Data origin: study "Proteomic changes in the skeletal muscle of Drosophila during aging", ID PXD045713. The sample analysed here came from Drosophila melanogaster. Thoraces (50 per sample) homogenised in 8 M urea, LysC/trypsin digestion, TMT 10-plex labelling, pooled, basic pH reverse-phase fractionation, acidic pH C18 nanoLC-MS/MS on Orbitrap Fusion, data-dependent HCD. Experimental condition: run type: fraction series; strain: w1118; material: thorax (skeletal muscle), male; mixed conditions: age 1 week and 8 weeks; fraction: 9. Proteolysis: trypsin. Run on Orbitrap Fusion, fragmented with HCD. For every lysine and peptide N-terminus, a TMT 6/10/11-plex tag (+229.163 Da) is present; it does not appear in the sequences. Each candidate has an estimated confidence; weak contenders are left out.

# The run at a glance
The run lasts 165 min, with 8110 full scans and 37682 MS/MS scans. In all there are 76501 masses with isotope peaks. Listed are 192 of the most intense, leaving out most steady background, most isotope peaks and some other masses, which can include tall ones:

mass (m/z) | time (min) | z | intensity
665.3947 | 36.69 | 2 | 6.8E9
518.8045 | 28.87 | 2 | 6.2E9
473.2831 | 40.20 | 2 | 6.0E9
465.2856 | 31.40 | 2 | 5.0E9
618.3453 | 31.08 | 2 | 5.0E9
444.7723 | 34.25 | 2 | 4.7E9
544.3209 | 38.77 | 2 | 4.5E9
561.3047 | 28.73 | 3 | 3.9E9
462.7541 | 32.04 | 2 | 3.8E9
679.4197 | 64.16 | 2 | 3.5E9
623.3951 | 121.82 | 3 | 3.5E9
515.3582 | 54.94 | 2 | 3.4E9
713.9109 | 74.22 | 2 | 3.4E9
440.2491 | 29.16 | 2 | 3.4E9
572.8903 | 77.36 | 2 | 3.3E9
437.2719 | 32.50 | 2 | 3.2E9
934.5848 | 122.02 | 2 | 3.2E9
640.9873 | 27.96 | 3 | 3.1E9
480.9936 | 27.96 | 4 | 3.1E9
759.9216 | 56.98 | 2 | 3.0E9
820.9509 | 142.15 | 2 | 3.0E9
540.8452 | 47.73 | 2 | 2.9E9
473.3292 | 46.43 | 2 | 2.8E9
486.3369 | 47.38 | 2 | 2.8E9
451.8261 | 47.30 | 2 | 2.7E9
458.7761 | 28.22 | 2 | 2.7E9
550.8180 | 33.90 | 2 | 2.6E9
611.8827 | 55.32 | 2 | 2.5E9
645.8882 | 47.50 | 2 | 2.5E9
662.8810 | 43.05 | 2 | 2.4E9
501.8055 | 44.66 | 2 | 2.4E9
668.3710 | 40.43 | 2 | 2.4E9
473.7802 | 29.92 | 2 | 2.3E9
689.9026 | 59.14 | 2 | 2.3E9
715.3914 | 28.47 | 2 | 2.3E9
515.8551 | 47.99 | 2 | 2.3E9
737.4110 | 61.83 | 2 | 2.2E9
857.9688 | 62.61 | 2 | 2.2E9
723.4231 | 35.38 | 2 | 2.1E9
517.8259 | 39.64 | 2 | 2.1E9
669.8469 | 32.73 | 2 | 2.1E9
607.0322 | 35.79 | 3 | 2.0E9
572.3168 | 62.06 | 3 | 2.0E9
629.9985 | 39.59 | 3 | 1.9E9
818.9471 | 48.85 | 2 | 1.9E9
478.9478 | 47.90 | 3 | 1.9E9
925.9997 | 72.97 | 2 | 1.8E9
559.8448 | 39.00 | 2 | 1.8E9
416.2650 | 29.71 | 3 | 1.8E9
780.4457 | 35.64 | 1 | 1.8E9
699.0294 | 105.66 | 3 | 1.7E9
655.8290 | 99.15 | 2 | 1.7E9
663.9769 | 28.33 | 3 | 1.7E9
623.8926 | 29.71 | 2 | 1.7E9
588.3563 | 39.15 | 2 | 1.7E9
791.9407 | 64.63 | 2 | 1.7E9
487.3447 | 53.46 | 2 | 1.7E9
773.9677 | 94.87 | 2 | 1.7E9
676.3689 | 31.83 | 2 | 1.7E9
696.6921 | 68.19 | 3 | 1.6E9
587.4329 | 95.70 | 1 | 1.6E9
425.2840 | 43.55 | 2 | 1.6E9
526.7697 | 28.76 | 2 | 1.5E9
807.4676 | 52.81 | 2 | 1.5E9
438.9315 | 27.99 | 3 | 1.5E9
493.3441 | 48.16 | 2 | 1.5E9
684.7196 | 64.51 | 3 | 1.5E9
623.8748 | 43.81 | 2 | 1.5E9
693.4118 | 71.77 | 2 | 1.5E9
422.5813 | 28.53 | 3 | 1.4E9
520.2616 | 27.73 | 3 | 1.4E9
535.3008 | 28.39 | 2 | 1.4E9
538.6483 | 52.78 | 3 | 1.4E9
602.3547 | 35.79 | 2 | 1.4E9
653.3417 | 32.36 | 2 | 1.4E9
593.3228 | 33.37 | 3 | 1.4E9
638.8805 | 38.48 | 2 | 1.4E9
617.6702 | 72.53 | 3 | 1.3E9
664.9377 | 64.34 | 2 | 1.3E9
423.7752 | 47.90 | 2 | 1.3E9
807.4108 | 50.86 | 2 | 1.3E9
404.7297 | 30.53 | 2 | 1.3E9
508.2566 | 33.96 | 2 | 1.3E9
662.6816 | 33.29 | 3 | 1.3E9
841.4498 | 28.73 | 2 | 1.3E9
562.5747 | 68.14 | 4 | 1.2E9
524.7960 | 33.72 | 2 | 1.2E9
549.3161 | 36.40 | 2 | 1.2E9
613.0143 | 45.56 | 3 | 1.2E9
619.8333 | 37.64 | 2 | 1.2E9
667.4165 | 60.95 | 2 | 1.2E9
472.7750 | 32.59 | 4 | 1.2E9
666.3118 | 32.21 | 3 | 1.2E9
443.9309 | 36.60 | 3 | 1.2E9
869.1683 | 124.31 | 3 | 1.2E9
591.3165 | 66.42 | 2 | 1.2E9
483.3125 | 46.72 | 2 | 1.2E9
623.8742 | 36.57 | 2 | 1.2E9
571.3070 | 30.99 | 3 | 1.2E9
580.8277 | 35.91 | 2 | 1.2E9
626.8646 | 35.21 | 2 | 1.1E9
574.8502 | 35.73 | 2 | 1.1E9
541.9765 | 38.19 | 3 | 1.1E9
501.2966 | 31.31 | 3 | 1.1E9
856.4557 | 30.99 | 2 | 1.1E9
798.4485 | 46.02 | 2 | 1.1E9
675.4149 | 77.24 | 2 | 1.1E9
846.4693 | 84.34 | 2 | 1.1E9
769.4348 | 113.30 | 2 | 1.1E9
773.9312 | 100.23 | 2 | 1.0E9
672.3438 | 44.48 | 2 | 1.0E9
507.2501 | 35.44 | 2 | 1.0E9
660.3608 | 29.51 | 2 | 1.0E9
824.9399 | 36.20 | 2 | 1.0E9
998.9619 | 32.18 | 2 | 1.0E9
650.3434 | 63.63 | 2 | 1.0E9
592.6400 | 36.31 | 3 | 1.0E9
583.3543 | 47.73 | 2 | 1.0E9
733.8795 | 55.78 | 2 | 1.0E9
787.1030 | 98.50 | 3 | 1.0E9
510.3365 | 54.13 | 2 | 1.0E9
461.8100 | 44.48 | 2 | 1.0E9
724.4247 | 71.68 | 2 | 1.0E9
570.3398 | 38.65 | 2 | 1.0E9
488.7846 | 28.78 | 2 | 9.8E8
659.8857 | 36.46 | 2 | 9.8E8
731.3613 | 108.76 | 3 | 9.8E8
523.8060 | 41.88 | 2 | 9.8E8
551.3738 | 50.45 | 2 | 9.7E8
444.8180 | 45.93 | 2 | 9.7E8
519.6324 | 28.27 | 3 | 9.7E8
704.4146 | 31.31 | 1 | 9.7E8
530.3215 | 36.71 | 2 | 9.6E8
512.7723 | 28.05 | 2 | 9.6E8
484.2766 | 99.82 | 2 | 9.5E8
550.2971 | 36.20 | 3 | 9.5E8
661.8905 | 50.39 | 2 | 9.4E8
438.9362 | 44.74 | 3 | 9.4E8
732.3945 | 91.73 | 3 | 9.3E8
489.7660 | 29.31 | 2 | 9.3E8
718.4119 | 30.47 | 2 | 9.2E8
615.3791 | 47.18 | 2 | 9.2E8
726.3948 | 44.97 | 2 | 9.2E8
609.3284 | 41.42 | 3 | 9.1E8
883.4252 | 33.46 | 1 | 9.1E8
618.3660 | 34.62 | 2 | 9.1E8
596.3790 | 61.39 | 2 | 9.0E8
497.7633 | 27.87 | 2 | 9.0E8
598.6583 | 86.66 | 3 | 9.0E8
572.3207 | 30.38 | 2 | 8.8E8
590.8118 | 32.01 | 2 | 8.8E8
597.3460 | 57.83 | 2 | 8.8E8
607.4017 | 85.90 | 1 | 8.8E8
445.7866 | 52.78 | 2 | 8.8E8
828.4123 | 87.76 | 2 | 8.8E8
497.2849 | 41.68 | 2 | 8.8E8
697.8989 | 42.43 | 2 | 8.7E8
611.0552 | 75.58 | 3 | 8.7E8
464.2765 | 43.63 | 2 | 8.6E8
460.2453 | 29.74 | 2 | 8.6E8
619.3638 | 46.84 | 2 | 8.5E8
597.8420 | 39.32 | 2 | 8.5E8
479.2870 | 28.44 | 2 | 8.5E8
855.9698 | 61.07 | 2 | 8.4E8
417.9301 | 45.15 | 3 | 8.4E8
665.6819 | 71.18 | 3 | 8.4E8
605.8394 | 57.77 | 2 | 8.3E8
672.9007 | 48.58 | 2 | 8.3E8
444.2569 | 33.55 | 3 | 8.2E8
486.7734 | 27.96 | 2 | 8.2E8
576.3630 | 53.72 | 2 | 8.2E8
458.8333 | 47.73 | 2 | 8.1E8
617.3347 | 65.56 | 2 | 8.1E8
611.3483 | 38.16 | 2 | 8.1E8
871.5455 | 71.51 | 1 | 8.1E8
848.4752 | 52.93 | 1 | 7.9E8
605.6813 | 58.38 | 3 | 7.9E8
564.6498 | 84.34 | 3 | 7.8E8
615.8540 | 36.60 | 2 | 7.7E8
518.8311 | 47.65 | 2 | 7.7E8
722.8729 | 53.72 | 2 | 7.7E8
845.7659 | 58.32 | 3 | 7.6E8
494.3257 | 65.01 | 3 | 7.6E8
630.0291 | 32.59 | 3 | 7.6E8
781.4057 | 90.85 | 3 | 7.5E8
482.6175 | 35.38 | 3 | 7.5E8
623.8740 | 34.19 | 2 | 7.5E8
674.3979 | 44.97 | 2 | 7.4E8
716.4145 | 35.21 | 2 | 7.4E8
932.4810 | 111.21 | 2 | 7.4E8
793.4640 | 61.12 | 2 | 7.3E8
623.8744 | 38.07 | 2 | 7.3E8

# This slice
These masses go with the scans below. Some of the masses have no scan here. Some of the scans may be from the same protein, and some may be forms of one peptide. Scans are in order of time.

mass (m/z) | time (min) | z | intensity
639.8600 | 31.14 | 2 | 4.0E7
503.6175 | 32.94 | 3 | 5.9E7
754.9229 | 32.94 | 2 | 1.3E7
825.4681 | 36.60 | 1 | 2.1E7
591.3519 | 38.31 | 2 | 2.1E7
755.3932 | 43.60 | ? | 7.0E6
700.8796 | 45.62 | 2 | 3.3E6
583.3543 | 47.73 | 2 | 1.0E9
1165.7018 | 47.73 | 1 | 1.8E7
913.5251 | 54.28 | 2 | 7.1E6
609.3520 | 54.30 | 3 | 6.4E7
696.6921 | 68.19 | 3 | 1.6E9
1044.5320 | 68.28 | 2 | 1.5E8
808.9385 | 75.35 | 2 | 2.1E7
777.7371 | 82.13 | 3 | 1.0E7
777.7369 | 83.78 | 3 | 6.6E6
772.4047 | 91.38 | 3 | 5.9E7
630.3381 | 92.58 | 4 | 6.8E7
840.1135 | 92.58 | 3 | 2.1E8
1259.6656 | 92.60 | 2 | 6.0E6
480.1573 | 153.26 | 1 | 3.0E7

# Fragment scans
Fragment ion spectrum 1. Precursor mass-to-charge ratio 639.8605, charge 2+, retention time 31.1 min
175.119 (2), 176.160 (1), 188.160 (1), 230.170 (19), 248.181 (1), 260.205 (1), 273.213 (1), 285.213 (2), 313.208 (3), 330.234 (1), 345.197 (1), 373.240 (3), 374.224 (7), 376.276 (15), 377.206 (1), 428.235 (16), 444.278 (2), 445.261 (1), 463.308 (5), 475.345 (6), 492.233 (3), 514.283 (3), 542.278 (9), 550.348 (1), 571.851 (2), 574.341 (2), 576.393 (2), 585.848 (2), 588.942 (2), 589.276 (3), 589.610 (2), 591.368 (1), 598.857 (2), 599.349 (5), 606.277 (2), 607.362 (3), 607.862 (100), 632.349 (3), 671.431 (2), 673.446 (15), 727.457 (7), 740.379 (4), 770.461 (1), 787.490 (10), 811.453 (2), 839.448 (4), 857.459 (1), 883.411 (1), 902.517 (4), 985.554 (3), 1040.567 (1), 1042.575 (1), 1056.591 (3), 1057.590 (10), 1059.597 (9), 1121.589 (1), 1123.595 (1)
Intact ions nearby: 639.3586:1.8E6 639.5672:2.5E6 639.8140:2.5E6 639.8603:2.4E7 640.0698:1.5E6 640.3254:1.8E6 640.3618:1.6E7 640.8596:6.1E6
Marked peaks: 376.28 y1 | 475.35 y2 | 576.39 y3 | 673.45 y4 | 787.49 y5 | 902.52 y6 | 377.21 b1 | 492.23 b2 | 606.28 b3 | 770.46 y5-17 | 428.24 b2-64 | 542.28 b3-64 | 740.38 b5-64 | 839.45 b6-64 | 607.86 parent-64^2+ | 230.17 intact tag
Sequence: M[Oxidation]DNPTVK - very strong

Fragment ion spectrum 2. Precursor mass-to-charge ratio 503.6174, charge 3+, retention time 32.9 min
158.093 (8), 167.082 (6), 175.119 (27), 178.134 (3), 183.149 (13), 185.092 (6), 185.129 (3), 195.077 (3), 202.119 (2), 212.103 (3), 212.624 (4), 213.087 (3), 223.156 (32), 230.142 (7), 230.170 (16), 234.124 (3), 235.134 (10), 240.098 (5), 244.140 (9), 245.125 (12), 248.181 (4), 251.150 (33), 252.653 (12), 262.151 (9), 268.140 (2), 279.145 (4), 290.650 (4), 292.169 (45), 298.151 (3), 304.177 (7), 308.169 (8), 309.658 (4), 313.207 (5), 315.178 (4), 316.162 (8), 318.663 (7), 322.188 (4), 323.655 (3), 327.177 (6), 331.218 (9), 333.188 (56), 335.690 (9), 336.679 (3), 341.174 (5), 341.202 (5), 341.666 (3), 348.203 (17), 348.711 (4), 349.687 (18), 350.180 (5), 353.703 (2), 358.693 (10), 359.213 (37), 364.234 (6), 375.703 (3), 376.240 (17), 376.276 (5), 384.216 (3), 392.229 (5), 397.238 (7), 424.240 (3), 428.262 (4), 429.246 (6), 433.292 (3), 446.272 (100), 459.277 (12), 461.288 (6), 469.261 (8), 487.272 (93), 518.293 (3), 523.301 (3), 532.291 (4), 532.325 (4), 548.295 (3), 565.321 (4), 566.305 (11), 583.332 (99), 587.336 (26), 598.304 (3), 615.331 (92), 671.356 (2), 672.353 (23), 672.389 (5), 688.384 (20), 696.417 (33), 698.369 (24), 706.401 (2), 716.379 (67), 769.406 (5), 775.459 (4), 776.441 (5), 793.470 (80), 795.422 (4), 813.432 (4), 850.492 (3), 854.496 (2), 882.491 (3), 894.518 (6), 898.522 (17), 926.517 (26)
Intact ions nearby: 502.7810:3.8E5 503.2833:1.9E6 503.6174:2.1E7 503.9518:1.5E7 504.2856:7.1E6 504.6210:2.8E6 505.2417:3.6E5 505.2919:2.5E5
Marked peaks: 175.12 y1 | 262.15 y2 | 333.19 y3 | 446.27 y4 | 583.33 y5 | 292.17 y5^2+ | 696.42 y6 | 348.71 y6^2+ | 793.47 y7 | 397.24 y7^2+ | 894.52 y8 | 384.22 y10^3+ | 359.21 b1 | 487.27 b2 | 615.33 b3 | 716.38 b4 | 813.43 b5 | 926.52 b6 | 532.29 b7^2+ | 158.09 y1-17 | 244.14 y2-18 | 245.13 y2-17 | 315.18 y3-18 | 316.16 y3-17 | 428.26 y4-18 | 429.25 y4-17 | 565.32 y5-18 | 566.31 y5-17 | 775.46 y7-18 | 776.44 y7-17 | 469.26 b2-18 | 598.30 b3-17 | 698.37 b4-18 | 795.42 b5-18 | 331.22 a1 | 459.28 a2 | 587.34 a3 | 688.38 a4 | 898.52 a6 | 185.13 int IA | 223.16 int LH-28 | 251.15 int LH | 322.19 int HIA | 348.20 int PLH | 364.23 int LHI | 461.29 int PLHI | 532.33 int PLHIA | 230.17 intact tag
Sequence: EQQTPLHIASR - very strong

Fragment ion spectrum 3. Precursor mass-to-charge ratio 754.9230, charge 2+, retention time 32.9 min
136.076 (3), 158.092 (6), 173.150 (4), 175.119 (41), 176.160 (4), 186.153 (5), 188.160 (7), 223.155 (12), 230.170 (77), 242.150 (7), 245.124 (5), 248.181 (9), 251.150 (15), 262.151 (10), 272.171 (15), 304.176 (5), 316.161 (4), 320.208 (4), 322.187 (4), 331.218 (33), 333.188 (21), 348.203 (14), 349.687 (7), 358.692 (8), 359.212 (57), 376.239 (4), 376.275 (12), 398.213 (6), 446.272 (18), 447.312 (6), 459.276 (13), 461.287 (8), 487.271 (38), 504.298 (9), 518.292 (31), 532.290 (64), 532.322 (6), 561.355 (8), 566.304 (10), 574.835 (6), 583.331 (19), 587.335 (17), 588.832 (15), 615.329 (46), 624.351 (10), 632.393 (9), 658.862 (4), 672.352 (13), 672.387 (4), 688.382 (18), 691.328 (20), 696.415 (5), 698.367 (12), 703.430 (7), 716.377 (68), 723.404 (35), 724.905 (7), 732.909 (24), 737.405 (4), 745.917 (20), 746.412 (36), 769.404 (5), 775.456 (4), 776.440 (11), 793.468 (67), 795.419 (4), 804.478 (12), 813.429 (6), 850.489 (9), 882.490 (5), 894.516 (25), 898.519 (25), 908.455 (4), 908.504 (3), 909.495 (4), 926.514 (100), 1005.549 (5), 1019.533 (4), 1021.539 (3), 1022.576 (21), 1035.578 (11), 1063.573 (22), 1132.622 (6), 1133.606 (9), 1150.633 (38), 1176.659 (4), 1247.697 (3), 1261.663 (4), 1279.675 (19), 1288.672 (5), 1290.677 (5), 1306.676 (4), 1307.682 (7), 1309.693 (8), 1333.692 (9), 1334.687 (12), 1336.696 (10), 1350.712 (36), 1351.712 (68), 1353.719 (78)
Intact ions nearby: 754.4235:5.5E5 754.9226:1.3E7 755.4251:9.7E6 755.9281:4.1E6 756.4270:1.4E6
Same neutral mass as scan 2, in a different charge state and at about the same time. Shared peaks include scan 2's y1, y2, y3, y4, y5, y6, y7 and y8.
Marked peaks: 175.12 y1 | 262.15 y2 | 333.19 y3 | 446.27 y4 | 583.33 y5 | 696.42 y6 | 793.47 y7 | 894.52 y8 | 1022.58 y9 | 1150.63 y10 | 359.21 b1 | 487.27 b2 | 615.33 b3 | 716.38 b4 | 813.43 b5 | 926.51 b6 | 1063.57 b7 | 532.29 b7^2+ | 1176.66 b8 | 588.83 b8^2+ | 1247.70 b9 | 624.35 b9^2+ | 158.09 y1-17 | 245.12 y2-17 | 316.16 y3-17 | 566.30 y5-17 | 775.46 y7-18 | 776.44 y7-17 | 1005.55 y9-17 | 1132.62 y10-18 | 1133.61 y10-17 | 698.37 b4-18 | 795.42 b5-18 | 908.50 b6-18 | 909.50 b6-17 | 658.86 b10-18^2+ | 331.22 a1 | 459.28 a2 | 587.34 a3 | 688.38 a4 | 898.52 a6 | 1035.58 a7 | 745.92 parent-18^2+ | 746.41 parent-17^2+ | 223.16 int LH-28 | 251.15 int LH | 322.19 int HIA | 348.20 int PLH | 461.29 int PLHI | 532.32 int PLHIA | 230.17 intact tag
Sequence: EQQTPLHIASR - very strong

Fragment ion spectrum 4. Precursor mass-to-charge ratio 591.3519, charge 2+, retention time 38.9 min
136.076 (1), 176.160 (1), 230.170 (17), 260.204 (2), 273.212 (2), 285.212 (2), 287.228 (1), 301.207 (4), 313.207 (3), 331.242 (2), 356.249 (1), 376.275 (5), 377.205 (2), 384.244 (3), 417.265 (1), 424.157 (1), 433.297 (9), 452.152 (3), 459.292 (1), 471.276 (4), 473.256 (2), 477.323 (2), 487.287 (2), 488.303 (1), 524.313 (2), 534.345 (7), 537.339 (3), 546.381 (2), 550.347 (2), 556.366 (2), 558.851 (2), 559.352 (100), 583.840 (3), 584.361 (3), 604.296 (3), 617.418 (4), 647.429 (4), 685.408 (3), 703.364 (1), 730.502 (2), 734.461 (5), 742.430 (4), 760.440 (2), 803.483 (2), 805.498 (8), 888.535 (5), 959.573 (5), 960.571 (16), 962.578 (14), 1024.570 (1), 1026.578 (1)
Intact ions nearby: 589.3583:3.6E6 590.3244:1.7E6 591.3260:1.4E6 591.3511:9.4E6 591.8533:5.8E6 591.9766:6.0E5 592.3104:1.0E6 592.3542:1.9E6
Marked peaks: 376.28 y1 | 433.30 y2 | 534.35 y3 | 647.43 y4 | 734.46 y5 | 805.50 y6 | 377.21 b1 | 384.24 b2-64 | 471.28 b3-64 | 584.36 b4-64 | 685.41 b5-64 | 742.43 b6-64 | 559.35 parent-64^2+ | 230.17 intact tag
Sequence: M[Oxidation]ASLTGK - strong

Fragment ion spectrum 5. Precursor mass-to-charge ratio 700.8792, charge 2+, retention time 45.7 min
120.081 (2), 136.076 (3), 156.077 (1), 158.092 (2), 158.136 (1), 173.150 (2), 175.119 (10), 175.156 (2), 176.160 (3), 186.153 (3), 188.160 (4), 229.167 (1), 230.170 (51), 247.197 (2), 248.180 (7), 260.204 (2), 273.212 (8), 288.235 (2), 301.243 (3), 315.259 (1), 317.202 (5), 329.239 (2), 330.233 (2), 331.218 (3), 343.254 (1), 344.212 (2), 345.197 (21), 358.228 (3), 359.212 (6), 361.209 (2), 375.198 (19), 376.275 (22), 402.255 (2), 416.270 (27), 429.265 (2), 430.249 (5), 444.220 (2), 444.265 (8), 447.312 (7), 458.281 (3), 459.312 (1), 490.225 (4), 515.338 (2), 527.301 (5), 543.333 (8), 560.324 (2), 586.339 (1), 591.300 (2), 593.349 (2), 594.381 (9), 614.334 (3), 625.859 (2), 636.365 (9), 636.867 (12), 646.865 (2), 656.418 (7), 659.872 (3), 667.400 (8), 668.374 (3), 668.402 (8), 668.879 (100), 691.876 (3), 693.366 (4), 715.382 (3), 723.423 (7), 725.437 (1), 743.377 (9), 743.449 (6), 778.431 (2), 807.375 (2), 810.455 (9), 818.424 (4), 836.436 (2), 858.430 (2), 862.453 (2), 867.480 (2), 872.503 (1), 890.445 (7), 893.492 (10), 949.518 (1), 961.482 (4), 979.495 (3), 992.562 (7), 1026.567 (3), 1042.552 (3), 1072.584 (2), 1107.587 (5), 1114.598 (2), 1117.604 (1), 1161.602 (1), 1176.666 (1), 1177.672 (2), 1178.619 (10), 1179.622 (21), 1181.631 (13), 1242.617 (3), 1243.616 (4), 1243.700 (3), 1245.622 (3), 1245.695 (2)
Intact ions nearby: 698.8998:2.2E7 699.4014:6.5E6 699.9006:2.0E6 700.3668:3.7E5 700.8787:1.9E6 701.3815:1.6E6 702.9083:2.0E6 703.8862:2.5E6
Marked peaks: 376.28 y1 | 447.31 y2 | 594.38 y3 | 723.42 y4 | 810.46 y5 | 345.20 b1 | 444.27 b2 | 591.30 b3 | 807.38 b5 | 893.49 y6-64 | 992.56 y7-64 | 527.30 b3-64 | 614.33 b4-64 | 743.38 b5-64 | 890.45 b6-64 | 961.48 b7-64 | 317.20 a1 | 416.27 a2 | 668.88 parent-64^2+ | 691.88 parent-18^2+ | 120.08 Imm-F | 230.17 intact tag
Sequence: DVM[Oxidation]SEFAK - very strong

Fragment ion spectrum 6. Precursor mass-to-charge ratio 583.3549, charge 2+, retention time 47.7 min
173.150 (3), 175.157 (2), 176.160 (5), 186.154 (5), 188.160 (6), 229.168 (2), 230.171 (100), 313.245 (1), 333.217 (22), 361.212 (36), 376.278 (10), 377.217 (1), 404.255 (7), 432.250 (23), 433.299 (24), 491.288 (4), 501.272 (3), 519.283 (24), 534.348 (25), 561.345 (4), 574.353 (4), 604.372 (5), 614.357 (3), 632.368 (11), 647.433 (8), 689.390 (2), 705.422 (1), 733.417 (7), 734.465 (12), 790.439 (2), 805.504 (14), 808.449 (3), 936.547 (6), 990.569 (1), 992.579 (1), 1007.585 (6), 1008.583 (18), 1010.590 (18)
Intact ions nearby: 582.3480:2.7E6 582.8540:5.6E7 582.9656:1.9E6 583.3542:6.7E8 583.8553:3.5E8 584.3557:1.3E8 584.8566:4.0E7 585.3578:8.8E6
Compared with scan 4, the neutral mass is about 15.99 Da lighter. The peaks in common include that scan's y1, y2, y3, y4, y5 and y6. Moved by the same mass: scan 4's b1 to 361.21.
Marked peaks: 376.28 y1 | 433.30 y2 | 534.35 y3 | 647.43 y4 | 734.47 y5 | 805.50 y6 | 361.21 b1 | 432.25 b2 | 519.28 b3 | 632.37 b4 | 733.42 b5 | 790.44 b6 | 501.27 b3-18 | 614.36 b4-18 | 333.22 a1 | 404.26 a2 | 491.29 a3 | 604.37 a4 | 705.42 a5 | 574.35 parent-18^2+ | 230.17 intact tag
Sequence: MASLTGK - very strong

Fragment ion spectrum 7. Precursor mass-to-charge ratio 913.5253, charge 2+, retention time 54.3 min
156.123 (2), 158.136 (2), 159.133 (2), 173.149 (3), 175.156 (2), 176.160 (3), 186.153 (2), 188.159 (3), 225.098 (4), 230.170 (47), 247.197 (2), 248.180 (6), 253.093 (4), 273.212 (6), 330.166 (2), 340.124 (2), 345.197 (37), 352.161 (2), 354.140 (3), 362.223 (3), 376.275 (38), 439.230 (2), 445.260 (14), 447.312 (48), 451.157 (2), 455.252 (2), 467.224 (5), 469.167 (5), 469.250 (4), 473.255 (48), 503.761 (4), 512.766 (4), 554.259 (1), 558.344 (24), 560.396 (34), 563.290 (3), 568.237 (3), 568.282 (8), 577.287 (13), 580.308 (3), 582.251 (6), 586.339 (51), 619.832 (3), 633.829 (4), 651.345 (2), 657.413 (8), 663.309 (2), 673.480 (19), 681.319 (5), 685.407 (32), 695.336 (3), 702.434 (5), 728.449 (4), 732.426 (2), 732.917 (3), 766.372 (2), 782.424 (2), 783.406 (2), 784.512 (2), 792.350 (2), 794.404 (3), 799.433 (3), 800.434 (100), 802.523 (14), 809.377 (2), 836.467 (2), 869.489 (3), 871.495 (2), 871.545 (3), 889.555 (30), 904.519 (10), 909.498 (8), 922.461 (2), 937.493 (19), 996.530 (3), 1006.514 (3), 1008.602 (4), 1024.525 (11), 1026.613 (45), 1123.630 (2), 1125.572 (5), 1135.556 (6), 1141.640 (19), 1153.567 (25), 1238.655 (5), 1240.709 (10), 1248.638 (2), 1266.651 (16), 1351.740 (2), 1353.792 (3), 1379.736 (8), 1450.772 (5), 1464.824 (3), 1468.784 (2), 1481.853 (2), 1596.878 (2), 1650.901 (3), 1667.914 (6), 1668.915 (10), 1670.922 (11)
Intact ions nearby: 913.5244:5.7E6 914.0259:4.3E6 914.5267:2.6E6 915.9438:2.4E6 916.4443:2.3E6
Marked peaks: 376.28 y1 | 447.31 y2 | 560.40 y3 | 673.48 y4 | 802.52 y5 | 889.56 y6 | 1026.61 y7 | 1141.64 y8 | 1240.71 y9 | 1353.79 y10 | 1481.85 y11 | 345.20 b1 | 473.26 b2 | 586.34 b3 | 685.41 b4 | 800.43 b5 | 937.49 b6 | 469.25 b6^2+ | 1024.53 b7 | 512.77 b7^2+ | 1153.57 b8 | 577.29 b8^2+ | 1266.65 b9 | 633.83 b9^2+ | 1379.74 b10 | 1450.77 b11 | 784.51 y5-18 | 871.55 y6-18 | 1008.60 y7-18 | 1123.63 y8-18 | 1464.82 y11-17 | 732.43 y11-18^2+ | 732.92 y11-17^2+ | 782.42 b5-18 | 783.41 b5-17 | 1006.51 b7-18 | 503.76 b7-18^2+ | 1135.56 b8-18 | 568.28 b8-18^2+ | 1248.64 b9-18 | 445.26 a2 | 558.34 a3 | 657.41 a4 | 909.50 a6 | 996.53 a7 | 1125.57 a8 | 1238.66 a9 | 1351.74 a10 | 904.52 parent-18^2+ | 225.10 int HS | 253.09 int DH | 330.17 int SEI | 340.12 int DHS | 352.16 int VDH | 354.14 int HSE | 467.22 int HSEI | 469.17 int DHSE | 230.17 intact tag
Sequence: DQLVDHSEIIAK - very strong

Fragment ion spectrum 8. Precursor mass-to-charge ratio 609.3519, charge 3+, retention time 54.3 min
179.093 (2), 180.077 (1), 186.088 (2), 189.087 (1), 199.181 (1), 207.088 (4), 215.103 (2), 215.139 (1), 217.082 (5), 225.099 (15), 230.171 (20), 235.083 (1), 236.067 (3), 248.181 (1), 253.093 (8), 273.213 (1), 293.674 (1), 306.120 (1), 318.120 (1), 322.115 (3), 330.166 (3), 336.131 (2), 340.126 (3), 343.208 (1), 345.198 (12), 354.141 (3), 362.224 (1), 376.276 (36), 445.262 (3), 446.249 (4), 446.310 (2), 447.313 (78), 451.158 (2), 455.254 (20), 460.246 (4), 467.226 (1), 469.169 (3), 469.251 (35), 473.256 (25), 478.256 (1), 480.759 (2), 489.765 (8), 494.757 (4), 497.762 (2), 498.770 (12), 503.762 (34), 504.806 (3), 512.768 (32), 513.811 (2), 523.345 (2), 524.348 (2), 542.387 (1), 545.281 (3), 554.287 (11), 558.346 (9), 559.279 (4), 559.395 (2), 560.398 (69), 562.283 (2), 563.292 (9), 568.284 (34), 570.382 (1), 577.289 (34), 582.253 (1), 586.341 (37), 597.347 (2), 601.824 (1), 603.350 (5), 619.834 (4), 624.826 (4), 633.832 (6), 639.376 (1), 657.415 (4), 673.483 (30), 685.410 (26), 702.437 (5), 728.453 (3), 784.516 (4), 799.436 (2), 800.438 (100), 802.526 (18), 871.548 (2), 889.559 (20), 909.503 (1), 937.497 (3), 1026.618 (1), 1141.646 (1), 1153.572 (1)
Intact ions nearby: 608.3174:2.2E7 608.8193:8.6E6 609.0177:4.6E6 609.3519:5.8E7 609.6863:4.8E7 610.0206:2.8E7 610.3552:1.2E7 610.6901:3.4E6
The same neutral mass as scan 7, at another charge and at about the same time. The peaks in common include scan 7's y1, y2, y3, y4, y5, y6, y7 and y8.
Marked peaks: 376.28 y1 | 447.31 y2 | 560.40 y3 | 673.48 y4 | 802.53 y5 | 889.56 y6 | 1026.62 y7 | 513.81 y7^2+ | 1141.65 y8 | 345.20 b1 | 473.26 b2 | 586.34 b3 | 685.41 b4 | 800.44 b5 | 937.50 b6 | 469.25 b6^2+ | 512.77 b7^2+ | 1153.57 b8 | 577.29 b8^2+ | 633.83 b9^2+ | 542.39 y3-18 | 784.52 y5-18 | 871.55 y6-18 | 504.81 y7-18^2+ | 460.25 b6-18^2+ | 503.76 b7-18^2+ | 568.28 b8-18^2+ | 624.83 b9-18^2+ | 445.26 a2 | 558.35 a3 | 657.42 a4 | 909.50 a6 | 603.35 parent-18^3+ | 189.09 int SE-28 | 207.09 int HS-18 | 215.10 int VD | 217.08 int SE | 225.10 int HS | 253.09 int DH | 322.12 int DHS-18 | 330.17 int SEI | 336.13 int HSE-18 | 340.13 int DHS | 354.14 int HSE | 467.23 int HSEI | 469.17 int DHSE | 230.17 intact tag
Sequence: DQLVDHSEIIAK - very strong

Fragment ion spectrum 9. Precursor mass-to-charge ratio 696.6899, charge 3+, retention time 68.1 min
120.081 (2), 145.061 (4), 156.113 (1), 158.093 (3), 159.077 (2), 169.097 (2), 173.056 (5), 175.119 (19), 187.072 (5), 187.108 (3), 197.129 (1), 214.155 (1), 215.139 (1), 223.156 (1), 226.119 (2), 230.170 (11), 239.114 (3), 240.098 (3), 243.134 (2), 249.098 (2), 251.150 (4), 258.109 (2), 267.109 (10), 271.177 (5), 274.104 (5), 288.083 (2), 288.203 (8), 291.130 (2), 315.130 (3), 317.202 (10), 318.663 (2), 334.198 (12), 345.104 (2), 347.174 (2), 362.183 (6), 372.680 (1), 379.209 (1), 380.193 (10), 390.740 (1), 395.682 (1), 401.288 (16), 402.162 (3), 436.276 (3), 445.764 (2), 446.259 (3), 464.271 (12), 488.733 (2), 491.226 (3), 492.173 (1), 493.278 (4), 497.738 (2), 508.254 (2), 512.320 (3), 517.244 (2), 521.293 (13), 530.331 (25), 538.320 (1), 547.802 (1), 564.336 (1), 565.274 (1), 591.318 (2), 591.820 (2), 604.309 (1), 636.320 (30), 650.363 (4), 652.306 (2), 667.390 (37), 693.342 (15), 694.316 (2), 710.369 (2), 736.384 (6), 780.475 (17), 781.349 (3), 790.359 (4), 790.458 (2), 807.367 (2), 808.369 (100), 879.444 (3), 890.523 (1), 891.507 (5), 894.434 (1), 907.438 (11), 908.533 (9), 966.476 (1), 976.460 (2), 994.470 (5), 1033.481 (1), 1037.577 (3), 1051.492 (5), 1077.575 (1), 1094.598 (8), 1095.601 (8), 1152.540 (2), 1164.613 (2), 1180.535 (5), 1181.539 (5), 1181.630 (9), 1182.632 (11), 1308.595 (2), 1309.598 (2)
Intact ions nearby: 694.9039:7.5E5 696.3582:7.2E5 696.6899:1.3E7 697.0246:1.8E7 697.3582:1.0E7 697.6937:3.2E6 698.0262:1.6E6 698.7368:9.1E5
Marked peaks: 175.12 y1 | 288.20 y2 | 401.29 y3 | 530.33 y4 | 667.39 y5 | 334.20 y5^2+ | 780.48 y6 | 390.74 y6^2+ | 908.53 y7 | 1037.58 y8 | 1094.60 y9 | 547.80 y9^2+ | 1181.63 y10 | 591.32 y10^2+ | 317.20 b1 | 464.27 b2 | 521.29 b3 | 636.32 b4 | 693.34 b5 | 808.37 b6 | 907.44 b7 | 994.47 b8 | 1051.49 b9 | 1180.54 b10 | 1308.60 b11 | 158.09 y1-17 | 271.18 y2-17 | 512.32 y4-18 | 650.36 y5-17 | 890.52 y7-18 | 891.51 y7-17 | 445.76 y7-18^2+ | 1077.58 y9-17 | 1164.61 y10-17 | 446.26 b2-18 | 790.36 b6-18 | 976.46 b8-18 | 1033.48 b9-18 | 436.28 a2 | 879.44 a7 | 966.48 a8 | 1152.54 a10 | 145.06 int SG | 159.08 int GE-28 | 169.10 int VS-18 | 173.06 int GD | 187.07 int GE | 187.11 int VS | 215.14 int EI-28 | 223.16 int LH-28 | 239.11 int HE-28 | 240.10 int EQ-18 | 243.13 int EI | 249.10 int HE-18 | 251.15 int LH | 258.11 int EQ | 267.11 int HE | 274.10 int SGE | 288.08 int DGD | 315.13 int GEQ | 345.10 int GDGD | 362.18 int LHE-18 | 379.21 int QLH | 380.19 int LHE | 402.16 int SGEQ | 493.28 int LHEI | 508.25 int EQLH | 120.08 Imm-F | 230.17 intact tag | 591.82 y10^2+ iso1 | 1095.60 y9 iso1 | 1181.54 b10 iso1 | 1182.63 y10 iso1 | 1309.60 b11 iso1
Sequence: SFGDGDVSGEQLHEILR - very strong

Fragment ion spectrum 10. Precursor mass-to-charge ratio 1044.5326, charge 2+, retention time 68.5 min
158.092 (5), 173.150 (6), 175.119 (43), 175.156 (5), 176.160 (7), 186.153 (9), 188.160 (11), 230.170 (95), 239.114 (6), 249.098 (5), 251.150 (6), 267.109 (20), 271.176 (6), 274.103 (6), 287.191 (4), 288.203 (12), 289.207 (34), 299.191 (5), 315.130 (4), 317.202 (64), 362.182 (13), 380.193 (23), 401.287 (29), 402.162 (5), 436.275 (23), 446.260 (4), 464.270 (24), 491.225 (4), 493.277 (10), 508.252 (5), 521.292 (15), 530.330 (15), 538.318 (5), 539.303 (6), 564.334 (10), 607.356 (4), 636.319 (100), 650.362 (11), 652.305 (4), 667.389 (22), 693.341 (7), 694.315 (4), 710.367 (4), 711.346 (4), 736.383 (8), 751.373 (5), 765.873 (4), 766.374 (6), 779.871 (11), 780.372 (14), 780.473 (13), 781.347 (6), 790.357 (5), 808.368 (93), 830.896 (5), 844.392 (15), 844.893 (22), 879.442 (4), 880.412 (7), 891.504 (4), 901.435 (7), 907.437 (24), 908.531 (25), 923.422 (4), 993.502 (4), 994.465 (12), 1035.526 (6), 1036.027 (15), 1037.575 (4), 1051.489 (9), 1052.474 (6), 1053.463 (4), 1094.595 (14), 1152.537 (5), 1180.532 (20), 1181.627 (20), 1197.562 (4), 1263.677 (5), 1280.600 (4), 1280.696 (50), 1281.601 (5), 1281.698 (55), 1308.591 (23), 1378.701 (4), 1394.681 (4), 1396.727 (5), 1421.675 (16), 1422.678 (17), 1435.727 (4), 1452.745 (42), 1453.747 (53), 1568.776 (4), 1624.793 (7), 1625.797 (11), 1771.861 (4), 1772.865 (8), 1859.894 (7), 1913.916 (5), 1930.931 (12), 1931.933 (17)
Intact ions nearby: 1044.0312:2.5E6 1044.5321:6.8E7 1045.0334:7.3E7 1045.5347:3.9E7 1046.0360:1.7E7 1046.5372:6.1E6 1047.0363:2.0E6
The same neutral mass as scan 9, in a different charge state and at about the same time. Shared peaks include that scan's y3, y4, y5, y6, y7, y8, y9 and y10.
Marked peaks: 175.12 y1 | 288.20 y2 | 401.29 y3 | 530.33 y4 | 667.39 y5 | 780.47 y6 | 908.53 y7 | 1037.58 y8 | 1094.60 y9 | 1181.63 y10 | 1280.70 y11 | 1452.75 y13 | 1624.79 y15 | 1771.86 y16 | 317.20 b1 | 464.27 b2 | 521.29 b3 | 636.32 b4 | 693.34 b5 | 808.37 b6 | 907.44 b7 | 994.47 b8 | 1051.49 b9 | 1180.53 b10 | 1308.59 b11 | 1421.68 b12 | 779.87 b13^2+ | 844.39 b14^2+ | 158.09 y1-17 | 271.18 y2-17 | 650.36 y5-17 | 891.50 y7-17 | 1263.68 y11-17 | 1378.70 y12-17 | 1435.73 y13-17 | 446.26 b2-18 | 790.36 b6-18 | 289.21 a1 | 436.28 a2 | 780.37 a6 | 879.44 a7 | 1152.54 a10 | 1280.60 a11 | 1035.53 parent-18^2+ | 1036.03 parent-17^2+ | 239.11 int HE-28 | 249.10 int HE-18 | 251.15 int LH | 267.11 int HE | 274.10 int SGE | 315.13 int GEQ | 362.18 int LHE-18 | 380.19 int LHE | 402.16 int SGEQ | 493.28 int LHEI | 508.25 int EQLH | 230.17 intact tag | 844.89 b14^2+ iso1 | 1281.60 a11 iso1 | 1281.70 y11 iso1 | 1422.68 b12 iso1 | 1453.75 y13 iso1 | 1625.80 y15 iso1 | 1772.87 y16 iso1
Sequence: SFGDGDVSGEQLHEILR - very strong

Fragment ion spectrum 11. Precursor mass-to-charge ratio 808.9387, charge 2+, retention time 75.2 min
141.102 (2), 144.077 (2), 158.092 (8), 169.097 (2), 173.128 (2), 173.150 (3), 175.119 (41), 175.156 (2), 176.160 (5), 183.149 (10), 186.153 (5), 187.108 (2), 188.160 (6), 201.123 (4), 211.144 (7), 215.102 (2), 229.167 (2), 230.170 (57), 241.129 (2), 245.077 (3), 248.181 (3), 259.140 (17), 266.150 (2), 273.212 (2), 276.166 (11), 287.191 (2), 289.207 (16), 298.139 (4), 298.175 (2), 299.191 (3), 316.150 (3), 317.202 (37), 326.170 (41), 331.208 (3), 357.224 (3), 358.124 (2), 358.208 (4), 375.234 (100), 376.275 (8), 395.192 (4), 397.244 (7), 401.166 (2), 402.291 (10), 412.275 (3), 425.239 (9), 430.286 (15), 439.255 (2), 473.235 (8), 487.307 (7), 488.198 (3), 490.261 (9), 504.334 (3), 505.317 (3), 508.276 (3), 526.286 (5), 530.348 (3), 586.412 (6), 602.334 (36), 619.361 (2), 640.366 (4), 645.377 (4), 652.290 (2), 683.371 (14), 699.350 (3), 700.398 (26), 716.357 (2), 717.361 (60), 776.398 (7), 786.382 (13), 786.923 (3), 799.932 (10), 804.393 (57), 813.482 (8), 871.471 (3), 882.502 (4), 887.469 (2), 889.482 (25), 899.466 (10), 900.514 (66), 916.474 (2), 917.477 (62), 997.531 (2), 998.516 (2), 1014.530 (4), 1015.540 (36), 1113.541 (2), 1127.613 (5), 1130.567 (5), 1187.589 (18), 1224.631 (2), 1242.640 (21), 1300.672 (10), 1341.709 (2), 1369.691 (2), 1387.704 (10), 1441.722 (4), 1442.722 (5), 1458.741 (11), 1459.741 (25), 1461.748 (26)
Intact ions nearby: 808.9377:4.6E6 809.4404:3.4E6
Marked peaks: 175.12 y1 | 276.17 y2 | 375.23 y3 | 490.26 y4 | 700.40 y6 | 813.48 y7 | 900.51 y8 | 1015.54 y9 | 508.28 y9^2+ | 1130.57 y10 | 1187.59 y11 | 1300.67 y12 | 317.20 b1 | 430.29 b2 | 487.31 b3 | 602.33 b4 | 717.36 b5 | 804.39 b6 | 917.48 b7 | 1014.53 b8 | 1127.61 b9 | 1242.64 b10 | 1341.71 b11 | 158.09 y1-17 | 259.14 y2-17 | 357.22 y3-18 | 358.21 y3-17 | 473.24 y4-17 | 683.37 y6-17 | 882.50 y8-18 | 997.53 y9-18 | 998.52 y9-17 | 1113.54 y10-17 | 412.28 b2-18 | 699.35 b5-18 | 786.38 b6-18 | 899.47 b7-18 | 1224.63 b10-18 | 289.21 a1 | 402.29 a2 | 776.40 a6 | 889.48 a7 | 799.93 parent-18^2+ | 173.13 int SL-28 | 183.15 int LP-28 | 187.11 int DV-28 | 201.12 int SL | 211.14 int LP | 215.10 int DV | 298.14 int DSL-18 | 298.18 int SLP | 316.15 int DSL | 326.17 int PID | 401.17 int LGDD | 425.24 int PIDV | 439.26 int LPID | 526.29 int PIDVT | 230.17 intact tag
Sequence: SLGDDSLPIDVTR - very strong

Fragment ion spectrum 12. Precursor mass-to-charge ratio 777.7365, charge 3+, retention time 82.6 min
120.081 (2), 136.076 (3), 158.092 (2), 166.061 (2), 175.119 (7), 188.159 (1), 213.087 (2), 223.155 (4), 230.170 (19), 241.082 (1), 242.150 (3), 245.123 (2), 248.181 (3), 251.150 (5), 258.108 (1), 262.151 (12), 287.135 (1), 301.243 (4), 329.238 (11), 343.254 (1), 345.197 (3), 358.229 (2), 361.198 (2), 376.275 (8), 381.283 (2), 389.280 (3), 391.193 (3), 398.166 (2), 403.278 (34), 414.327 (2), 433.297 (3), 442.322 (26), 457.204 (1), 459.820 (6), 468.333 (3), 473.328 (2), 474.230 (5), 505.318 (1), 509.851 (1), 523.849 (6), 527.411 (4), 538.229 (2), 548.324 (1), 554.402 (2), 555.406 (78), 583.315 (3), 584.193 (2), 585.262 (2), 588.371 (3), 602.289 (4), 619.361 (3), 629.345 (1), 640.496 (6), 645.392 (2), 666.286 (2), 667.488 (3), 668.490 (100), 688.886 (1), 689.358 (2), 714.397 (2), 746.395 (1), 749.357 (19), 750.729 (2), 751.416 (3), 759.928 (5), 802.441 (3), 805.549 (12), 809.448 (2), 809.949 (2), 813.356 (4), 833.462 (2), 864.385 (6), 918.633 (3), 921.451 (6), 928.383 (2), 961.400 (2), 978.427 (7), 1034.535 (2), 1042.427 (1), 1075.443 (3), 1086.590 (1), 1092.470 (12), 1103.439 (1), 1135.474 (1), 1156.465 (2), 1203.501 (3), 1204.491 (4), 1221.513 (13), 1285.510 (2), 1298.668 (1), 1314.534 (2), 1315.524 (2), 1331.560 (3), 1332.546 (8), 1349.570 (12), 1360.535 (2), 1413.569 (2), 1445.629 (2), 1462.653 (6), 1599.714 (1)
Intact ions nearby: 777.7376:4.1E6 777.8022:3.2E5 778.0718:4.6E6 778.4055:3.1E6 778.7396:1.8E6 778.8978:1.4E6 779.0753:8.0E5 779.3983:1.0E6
Marked peaks: 175.12 y1 | 262.15 y2 | 391.19 y3 | 538.23 y4 | 666.29 y5 | 813.36 y6 | 928.38 y7 | 1042.43 y8 | 1156.47 y9 | 1285.51 y10 | 1413.57 y11 | 329.24 b1 | 442.32 b2 | 555.41 b3 | 668.49 b4 | 805.55 b5 | 403.28 b5^2+ | 918.63 b6 | 459.82 b6^2+ | 523.85 b7^2+ | 588.37 b8^2+ | 645.39 b9^2+ | 759.93 b11^2+ | 833.46 b12^2+ | 158.09 y1-17 | 245.12 y2-17 | 474.23 y4-64 | 602.29 y5-64 | 749.36 y6-64 | 864.39 y7-64 | 978.43 y8-64 | 1092.47 y9-64 | 1221.51 y10-64 | 1349.57 y11-64 | 1462.65 y12-64 | 1599.71 y13-64 | 751.42 b11-17^2+ | 301.24 a1 | 414.33 a2 | 527.41 a3 | 640.50 a4 | 223.16 int IH-28 | 242.15 int LQ | 251.15 int IH | 258.11 int QE | 120.08 Imm-F | 230.17 intact tag
Sequence: VLLIHLQENNDFQM[Oxidation]ESR - very strong

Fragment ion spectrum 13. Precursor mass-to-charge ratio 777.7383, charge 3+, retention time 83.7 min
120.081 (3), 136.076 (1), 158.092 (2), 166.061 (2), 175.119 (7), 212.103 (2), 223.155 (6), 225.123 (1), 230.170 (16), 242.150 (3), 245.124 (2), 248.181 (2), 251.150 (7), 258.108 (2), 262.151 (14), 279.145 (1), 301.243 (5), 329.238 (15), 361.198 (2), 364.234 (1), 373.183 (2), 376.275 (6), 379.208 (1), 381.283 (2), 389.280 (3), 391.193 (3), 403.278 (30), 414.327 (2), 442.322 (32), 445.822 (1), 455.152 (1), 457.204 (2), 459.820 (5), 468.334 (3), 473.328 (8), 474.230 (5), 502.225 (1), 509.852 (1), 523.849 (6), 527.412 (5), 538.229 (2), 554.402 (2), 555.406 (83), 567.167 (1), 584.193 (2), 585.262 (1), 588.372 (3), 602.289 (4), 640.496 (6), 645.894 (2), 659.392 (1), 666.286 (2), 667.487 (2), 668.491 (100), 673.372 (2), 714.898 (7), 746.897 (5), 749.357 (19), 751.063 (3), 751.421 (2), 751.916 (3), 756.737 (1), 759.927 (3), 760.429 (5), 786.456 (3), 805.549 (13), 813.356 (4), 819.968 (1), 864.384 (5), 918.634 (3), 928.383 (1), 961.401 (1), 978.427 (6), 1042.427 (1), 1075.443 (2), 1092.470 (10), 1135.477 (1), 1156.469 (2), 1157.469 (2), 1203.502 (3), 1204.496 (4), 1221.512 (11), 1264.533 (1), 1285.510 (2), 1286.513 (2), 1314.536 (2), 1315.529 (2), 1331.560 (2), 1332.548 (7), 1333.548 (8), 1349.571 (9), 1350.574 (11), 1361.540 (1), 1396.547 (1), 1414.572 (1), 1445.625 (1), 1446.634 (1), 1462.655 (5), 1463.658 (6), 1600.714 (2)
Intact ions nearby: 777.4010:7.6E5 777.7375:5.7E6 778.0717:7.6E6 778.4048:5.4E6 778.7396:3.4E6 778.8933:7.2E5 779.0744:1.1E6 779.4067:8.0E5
Same precursor as scan 12. Shared peaks include that scan's y3, y4, y5, y6, y7, y8, y9 and y10.
Marked peaks: 175.12 y1 | 262.15 y2 | 391.19 y3 | 538.23 y4 | 666.29 y5 | 813.36 y6 | 928.38 y7 | 1042.43 y8 | 1156.47 y9 | 1285.51 y10 | 329.24 b1 | 442.32 b2 | 555.41 b3 | 668.49 b4 | 805.55 b5 | 403.28 b5^2+ | 918.63 b6 | 459.82 b6^2+ | 523.85 b7^2+ | 588.37 b8^2+ | 759.93 b11^2+ | 158.09 y1-17 | 245.12 y2-17 | 373.18 y3-18 | 474.23 y4-64 | 602.29 y5-64 | 749.36 y6-64 | 864.38 y7-64 | 978.43 y8-64 | 1092.47 y9-64 | 1221.51 y10-64 | 1349.57 y11-64 | 1396.55 y11-17 | 1462.66 y12-64 | 751.42 b11-17^2+ | 301.24 a1 | 414.33 a2 | 527.41 a3 | 640.50 a4 | 223.16 int IH-28 | 242.15 int LQ | 251.15 int IH | 258.11 int QE | 364.23 int LIH | 379.21 int HLQ | 120.08 Imm-F | 230.17 intact tag | 760.43 b11^2+ iso1 | 1157.47 y9 iso1 | 1286.51 y10 iso1 | 1350.57 y11-64 iso1 | 1463.66 y12-64 iso1
Sequence: VLLIHLQENNDFQM[Oxidation]ESR - very strong

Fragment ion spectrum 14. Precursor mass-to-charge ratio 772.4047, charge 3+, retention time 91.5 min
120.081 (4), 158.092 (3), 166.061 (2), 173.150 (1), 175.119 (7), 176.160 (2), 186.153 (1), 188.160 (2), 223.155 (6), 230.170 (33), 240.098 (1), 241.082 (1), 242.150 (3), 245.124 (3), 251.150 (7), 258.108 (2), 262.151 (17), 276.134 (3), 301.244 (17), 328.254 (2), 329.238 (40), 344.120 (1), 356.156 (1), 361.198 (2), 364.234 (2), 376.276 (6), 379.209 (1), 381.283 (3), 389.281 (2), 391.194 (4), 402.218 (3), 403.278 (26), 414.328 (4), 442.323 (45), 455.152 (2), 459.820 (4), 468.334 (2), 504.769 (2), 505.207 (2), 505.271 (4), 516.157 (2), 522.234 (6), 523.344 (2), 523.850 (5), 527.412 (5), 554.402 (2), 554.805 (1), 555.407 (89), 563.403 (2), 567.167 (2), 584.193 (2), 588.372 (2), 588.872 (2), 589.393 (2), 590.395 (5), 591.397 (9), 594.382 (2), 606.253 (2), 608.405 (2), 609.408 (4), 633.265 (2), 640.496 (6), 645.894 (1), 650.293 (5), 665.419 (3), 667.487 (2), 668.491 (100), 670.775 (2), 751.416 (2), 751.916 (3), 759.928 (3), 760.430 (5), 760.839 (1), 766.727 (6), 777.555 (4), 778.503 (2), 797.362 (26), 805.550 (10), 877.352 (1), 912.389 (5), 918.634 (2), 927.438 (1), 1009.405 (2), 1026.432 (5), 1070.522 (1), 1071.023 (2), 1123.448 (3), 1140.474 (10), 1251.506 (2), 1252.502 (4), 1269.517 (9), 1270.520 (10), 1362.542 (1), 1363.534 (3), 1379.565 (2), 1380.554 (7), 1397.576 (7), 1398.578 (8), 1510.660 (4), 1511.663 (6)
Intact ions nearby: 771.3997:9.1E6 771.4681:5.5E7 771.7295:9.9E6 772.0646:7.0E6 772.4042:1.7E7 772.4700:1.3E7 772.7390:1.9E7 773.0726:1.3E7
Against scan 12, the neutral mass is about 16.00 Da lighter. The peaks in common include scan 12's b6, b6^2+, b7^2+, b8^2+, b11^2+, y1, y2 and y3. Moved by the same mass: that scan's y4 to 522.23, y5 to 650.29, y6 to 797.36, y7 to 912.39, y8 to 1026.43.
Marked peaks: 175.12 y1 | 262.15 y2 | 391.19 y3 | 522.23 y4 | 650.29 y5 | 797.36 y6 | 912.39 y7 | 1026.43 y8 | 1140.47 y9 | 1269.52 y10 | 1397.58 y11 | 1510.66 y12 | 329.24 b1 | 442.32 b2 | 555.41 b3 | 668.49 b4 | 805.55 b5 | 403.28 b5^2+ | 918.63 b6 | 459.82 b6^2+ | 523.85 b7^2+ | 588.37 b8^2+ | 759.93 b11^2+ | 158.09 y1-17 | 245.12 y2-17 | 505.21 y4-17 | 633.27 y5-17 | 1009.41 y8-17 | 1123.45 y9-17 | 1251.51 y10-18 | 1379.57 y11-18 | 1380.55 y11-17 | 751.42 b11-17^2+ | 301.24 a1 | 414.33 a2 | 527.41 a3 | 640.50 a4 | 777.56 a5 | 766.73 parent-17^3+ | 223.16 int IH-28 | 240.10 int QE-18 | 242.15 int LQ | 251.15 int IH | 258.11 int QE | 276.13 int FQ | 344.12 int NND | 364.23 int LIH | 379.21 int HLQ | 120.08 Imm-F | 230.17 intact tag | 588.87 b8^2+ iso1 | 751.92 b11-17^2+ iso1 | 760.43 b11^2+ iso1 | 1252.50 y10-18 iso1 | 1270.52 y10 iso1 | 1398.58 y11 iso1 | 1511.66 y12 iso1
Sequence: VLLIHLQENNDFQMESR - very strong

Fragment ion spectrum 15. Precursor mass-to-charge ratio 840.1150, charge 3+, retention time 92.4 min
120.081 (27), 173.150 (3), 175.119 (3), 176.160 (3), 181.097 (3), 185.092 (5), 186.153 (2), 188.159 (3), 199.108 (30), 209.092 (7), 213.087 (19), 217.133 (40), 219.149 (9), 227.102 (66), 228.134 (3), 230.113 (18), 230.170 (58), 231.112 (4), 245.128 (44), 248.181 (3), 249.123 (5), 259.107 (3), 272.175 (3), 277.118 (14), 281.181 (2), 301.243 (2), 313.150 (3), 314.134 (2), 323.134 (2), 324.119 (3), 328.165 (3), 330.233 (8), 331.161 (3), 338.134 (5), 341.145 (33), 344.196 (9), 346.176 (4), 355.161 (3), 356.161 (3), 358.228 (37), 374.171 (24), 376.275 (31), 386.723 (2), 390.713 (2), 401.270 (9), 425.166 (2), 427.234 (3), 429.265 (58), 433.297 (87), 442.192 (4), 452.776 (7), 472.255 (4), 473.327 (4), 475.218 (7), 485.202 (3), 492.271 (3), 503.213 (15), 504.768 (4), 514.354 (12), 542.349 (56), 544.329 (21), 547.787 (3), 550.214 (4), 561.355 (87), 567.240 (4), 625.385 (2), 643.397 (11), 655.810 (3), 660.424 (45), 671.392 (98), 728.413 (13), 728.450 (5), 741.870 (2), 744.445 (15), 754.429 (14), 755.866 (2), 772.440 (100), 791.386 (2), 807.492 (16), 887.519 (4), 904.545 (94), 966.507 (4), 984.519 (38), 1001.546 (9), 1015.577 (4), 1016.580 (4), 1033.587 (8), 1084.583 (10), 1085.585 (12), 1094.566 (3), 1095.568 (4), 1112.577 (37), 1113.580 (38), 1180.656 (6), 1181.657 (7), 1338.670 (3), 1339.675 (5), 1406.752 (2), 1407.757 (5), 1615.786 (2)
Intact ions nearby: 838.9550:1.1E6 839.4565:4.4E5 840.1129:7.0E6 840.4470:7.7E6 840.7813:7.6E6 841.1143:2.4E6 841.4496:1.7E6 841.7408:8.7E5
Marked peaks: 376.28 y1 | 433.30 y2 | 561.36 y3 | 281.18 y3^2+ | 660.42 y4 | 807.49 y5 | 904.55 y6 | 452.78 y6^2+ | 1033.59 y7 | 1180.66 y8 | 1406.75 y10 | 358.23 b1 | 429.27 b2 | 542.35 b3 | 671.39 b4 | 772.44 b5 | 984.52 b7 | 1112.58 b8 | 1338.67 b10 | 544.33 y3-17 | 643.40 y4-17 | 887.52 y6-17 | 1015.58 y7-18 | 754.43 b5-18 | 966.51 b7-18 | 1094.57 b8-18 | 330.23 a1 | 401.27 a2 | 514.35 a3 | 744.45 a5 | 1084.58 a8 | 181.10 int TP-18 | 185.09 int PD-28 | 199.11 int TP | 209.09 int PE-18 | 213.09 int PD | 217.13 int PF-28 | 227.10 int PE | 228.13 int VQ | 245.13 int PF | 249.12 int EF-28 | 259.11 int EF-18 | 277.12 int EF | 314.13 int TPD | 341.15 int PDQ | 344.20 int PFV | 355.16 int QPE | 356.16 int PEF-18 | 374.17 int PEF | 442.19 int TPDQ | 472.26 int PFVQ | 503.21 int PEFE | 567.24 int PDQPE | 120.08 Imm-F | 230.17 intact tag | 1016.58 y7-18 iso1 | 1085.59 a8 iso1 | 1095.57 b8-18 iso1 | 1113.58 b8 iso1 | 1181.66 y8 iso1 | 1339.68 b10 iso1
Sequence: QAIETPDQPEFEPFVQGK - very strong

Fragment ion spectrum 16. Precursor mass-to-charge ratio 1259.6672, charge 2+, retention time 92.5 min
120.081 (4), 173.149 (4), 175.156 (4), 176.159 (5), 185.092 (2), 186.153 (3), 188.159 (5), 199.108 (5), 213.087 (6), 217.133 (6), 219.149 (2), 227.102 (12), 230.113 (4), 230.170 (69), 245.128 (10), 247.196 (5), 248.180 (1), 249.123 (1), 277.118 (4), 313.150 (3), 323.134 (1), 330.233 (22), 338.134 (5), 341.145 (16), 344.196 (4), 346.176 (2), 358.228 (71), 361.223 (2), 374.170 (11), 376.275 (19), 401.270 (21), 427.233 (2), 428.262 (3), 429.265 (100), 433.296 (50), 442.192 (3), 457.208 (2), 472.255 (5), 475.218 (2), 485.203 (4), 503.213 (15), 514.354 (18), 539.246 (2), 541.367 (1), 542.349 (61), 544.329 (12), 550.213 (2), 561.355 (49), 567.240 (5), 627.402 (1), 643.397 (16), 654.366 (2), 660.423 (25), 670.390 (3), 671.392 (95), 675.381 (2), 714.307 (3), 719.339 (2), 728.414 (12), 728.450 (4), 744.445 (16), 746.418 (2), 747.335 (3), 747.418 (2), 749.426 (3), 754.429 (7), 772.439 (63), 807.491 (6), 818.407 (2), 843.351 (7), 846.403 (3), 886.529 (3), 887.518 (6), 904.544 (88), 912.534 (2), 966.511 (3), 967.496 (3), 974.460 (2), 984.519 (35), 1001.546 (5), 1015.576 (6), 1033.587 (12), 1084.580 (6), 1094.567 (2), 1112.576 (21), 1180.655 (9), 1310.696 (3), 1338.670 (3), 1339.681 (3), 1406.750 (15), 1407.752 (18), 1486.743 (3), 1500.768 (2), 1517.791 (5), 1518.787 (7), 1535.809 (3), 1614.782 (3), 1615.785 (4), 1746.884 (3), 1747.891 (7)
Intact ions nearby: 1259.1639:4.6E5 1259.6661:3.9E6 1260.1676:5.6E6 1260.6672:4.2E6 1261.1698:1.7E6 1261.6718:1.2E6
The same neutral mass as scan 15, at another charge and at about the same time. Recurring here: that scan's y2, y3, y4, y5, y6, y7, y8 and y10.
Marked peaks: 376.28 y1 | 433.30 y2 | 561.36 y3 | 660.42 y4 | 807.49 y5 | 904.54 y6 | 1033.59 y7 | 1180.66 y8 | 1406.75 y10 | 1746.88 y13 | 358.23 b1 | 429.27 b2 | 542.35 b3 | 671.39 b4 | 772.44 b5 | 984.52 b7 | 1112.58 b8 | 1338.67 b10 | 1614.78 b12 | 544.33 y3-17 | 643.40 y4-17 | 887.52 y6-17 | 1015.58 y7-18 | 1517.79 y11-17 | 654.37 b4-17 | 754.43 b5-18 | 966.51 b7-18 | 967.50 b7-17 | 1094.57 b8-18 | 330.23 a1 | 401.27 a2 | 514.35 a3 | 744.45 a5 | 1084.58 a8 | 185.09 int PD-28 | 199.11 int TP | 213.09 int PD | 217.13 int PF-28 | 227.10 int PE | 245.13 int PF | 249.12 int EF-28 | 277.12 int EF | 341.15 int PDQ | 344.20 int PFV | 374.17 int PEF | 442.19 int TPDQ | 472.26 int PFVQ | 503.21 int PEFE | 567.24 int PDQPE | 714.31 int PDQPEF | 747.34 int PEFEPF | 120.08 Imm-F | 230.17 intact tag | 1339.68 b10 iso1 | 1407.75 y10 iso1 | 1518.79 y11-17 iso1 | 1615.79 b12 iso1
Sequence: QAIETPDQPEFEPFVQGK - very strong

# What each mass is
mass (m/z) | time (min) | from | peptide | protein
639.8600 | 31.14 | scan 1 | M[Oxidation]DNPTVK | Gpo1
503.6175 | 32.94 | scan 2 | EQQTPLHIASR | Ank2
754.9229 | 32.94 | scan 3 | EQQTPLHIASR | Ank2
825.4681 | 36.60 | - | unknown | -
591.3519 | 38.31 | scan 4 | M[Oxidation]ASLTGK | Gpo1
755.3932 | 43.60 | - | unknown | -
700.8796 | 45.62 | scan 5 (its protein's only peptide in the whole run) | DVM[Oxidation]SEFAK | ogre (rests on one peptide)
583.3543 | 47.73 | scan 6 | MASLTGK | Gpo1
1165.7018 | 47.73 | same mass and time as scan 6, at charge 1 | MASLTGK | Gpo1
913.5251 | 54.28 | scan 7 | DQLVDHSEIIAK | Ank2
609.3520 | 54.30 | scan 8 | DQLVDHSEIIAK | Ank2
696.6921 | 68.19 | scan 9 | SFGDGDVSGEQLHEILR | Gpo1
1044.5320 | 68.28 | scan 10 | SFGDGDVSGEQLHEILR | Gpo1
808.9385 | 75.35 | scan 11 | SLGDDSLPIDVTR | Ank2
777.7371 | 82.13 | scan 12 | VLLIHLQENNDFQM[Oxidation]ESR | Hex-A
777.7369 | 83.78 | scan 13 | VLLIHLQENNDFQM[Oxidation]ESR | Hex-A
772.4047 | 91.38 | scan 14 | VLLIHLQENNDFQMESR | Hex-A
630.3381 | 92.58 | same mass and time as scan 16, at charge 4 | QAIETPDQPEFEPFVQGK | tmod
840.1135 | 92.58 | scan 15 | QAIETPDQPEFEPFVQGK | tmod
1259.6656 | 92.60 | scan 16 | QAIETPDQPEFEPFVQGK | tmod
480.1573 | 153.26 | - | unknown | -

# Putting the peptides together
- Scans 1, 4, 6, 9 and 10: 3 peptides of Glycerol-3-phosphate dehydrogenase (Gpo1, Q7K569). These scans cover residues 293-299, 506-512 and 648-664 of its 724 residues.
- Scans 2, 3, 7, 8 and 11: 3 peptides of Ankyrin 2, isoform AB (Ank2, A0A9F2H0Y4). These scans cover residues 475-485, 884-896 and 2032-2043 of its 4361 residues.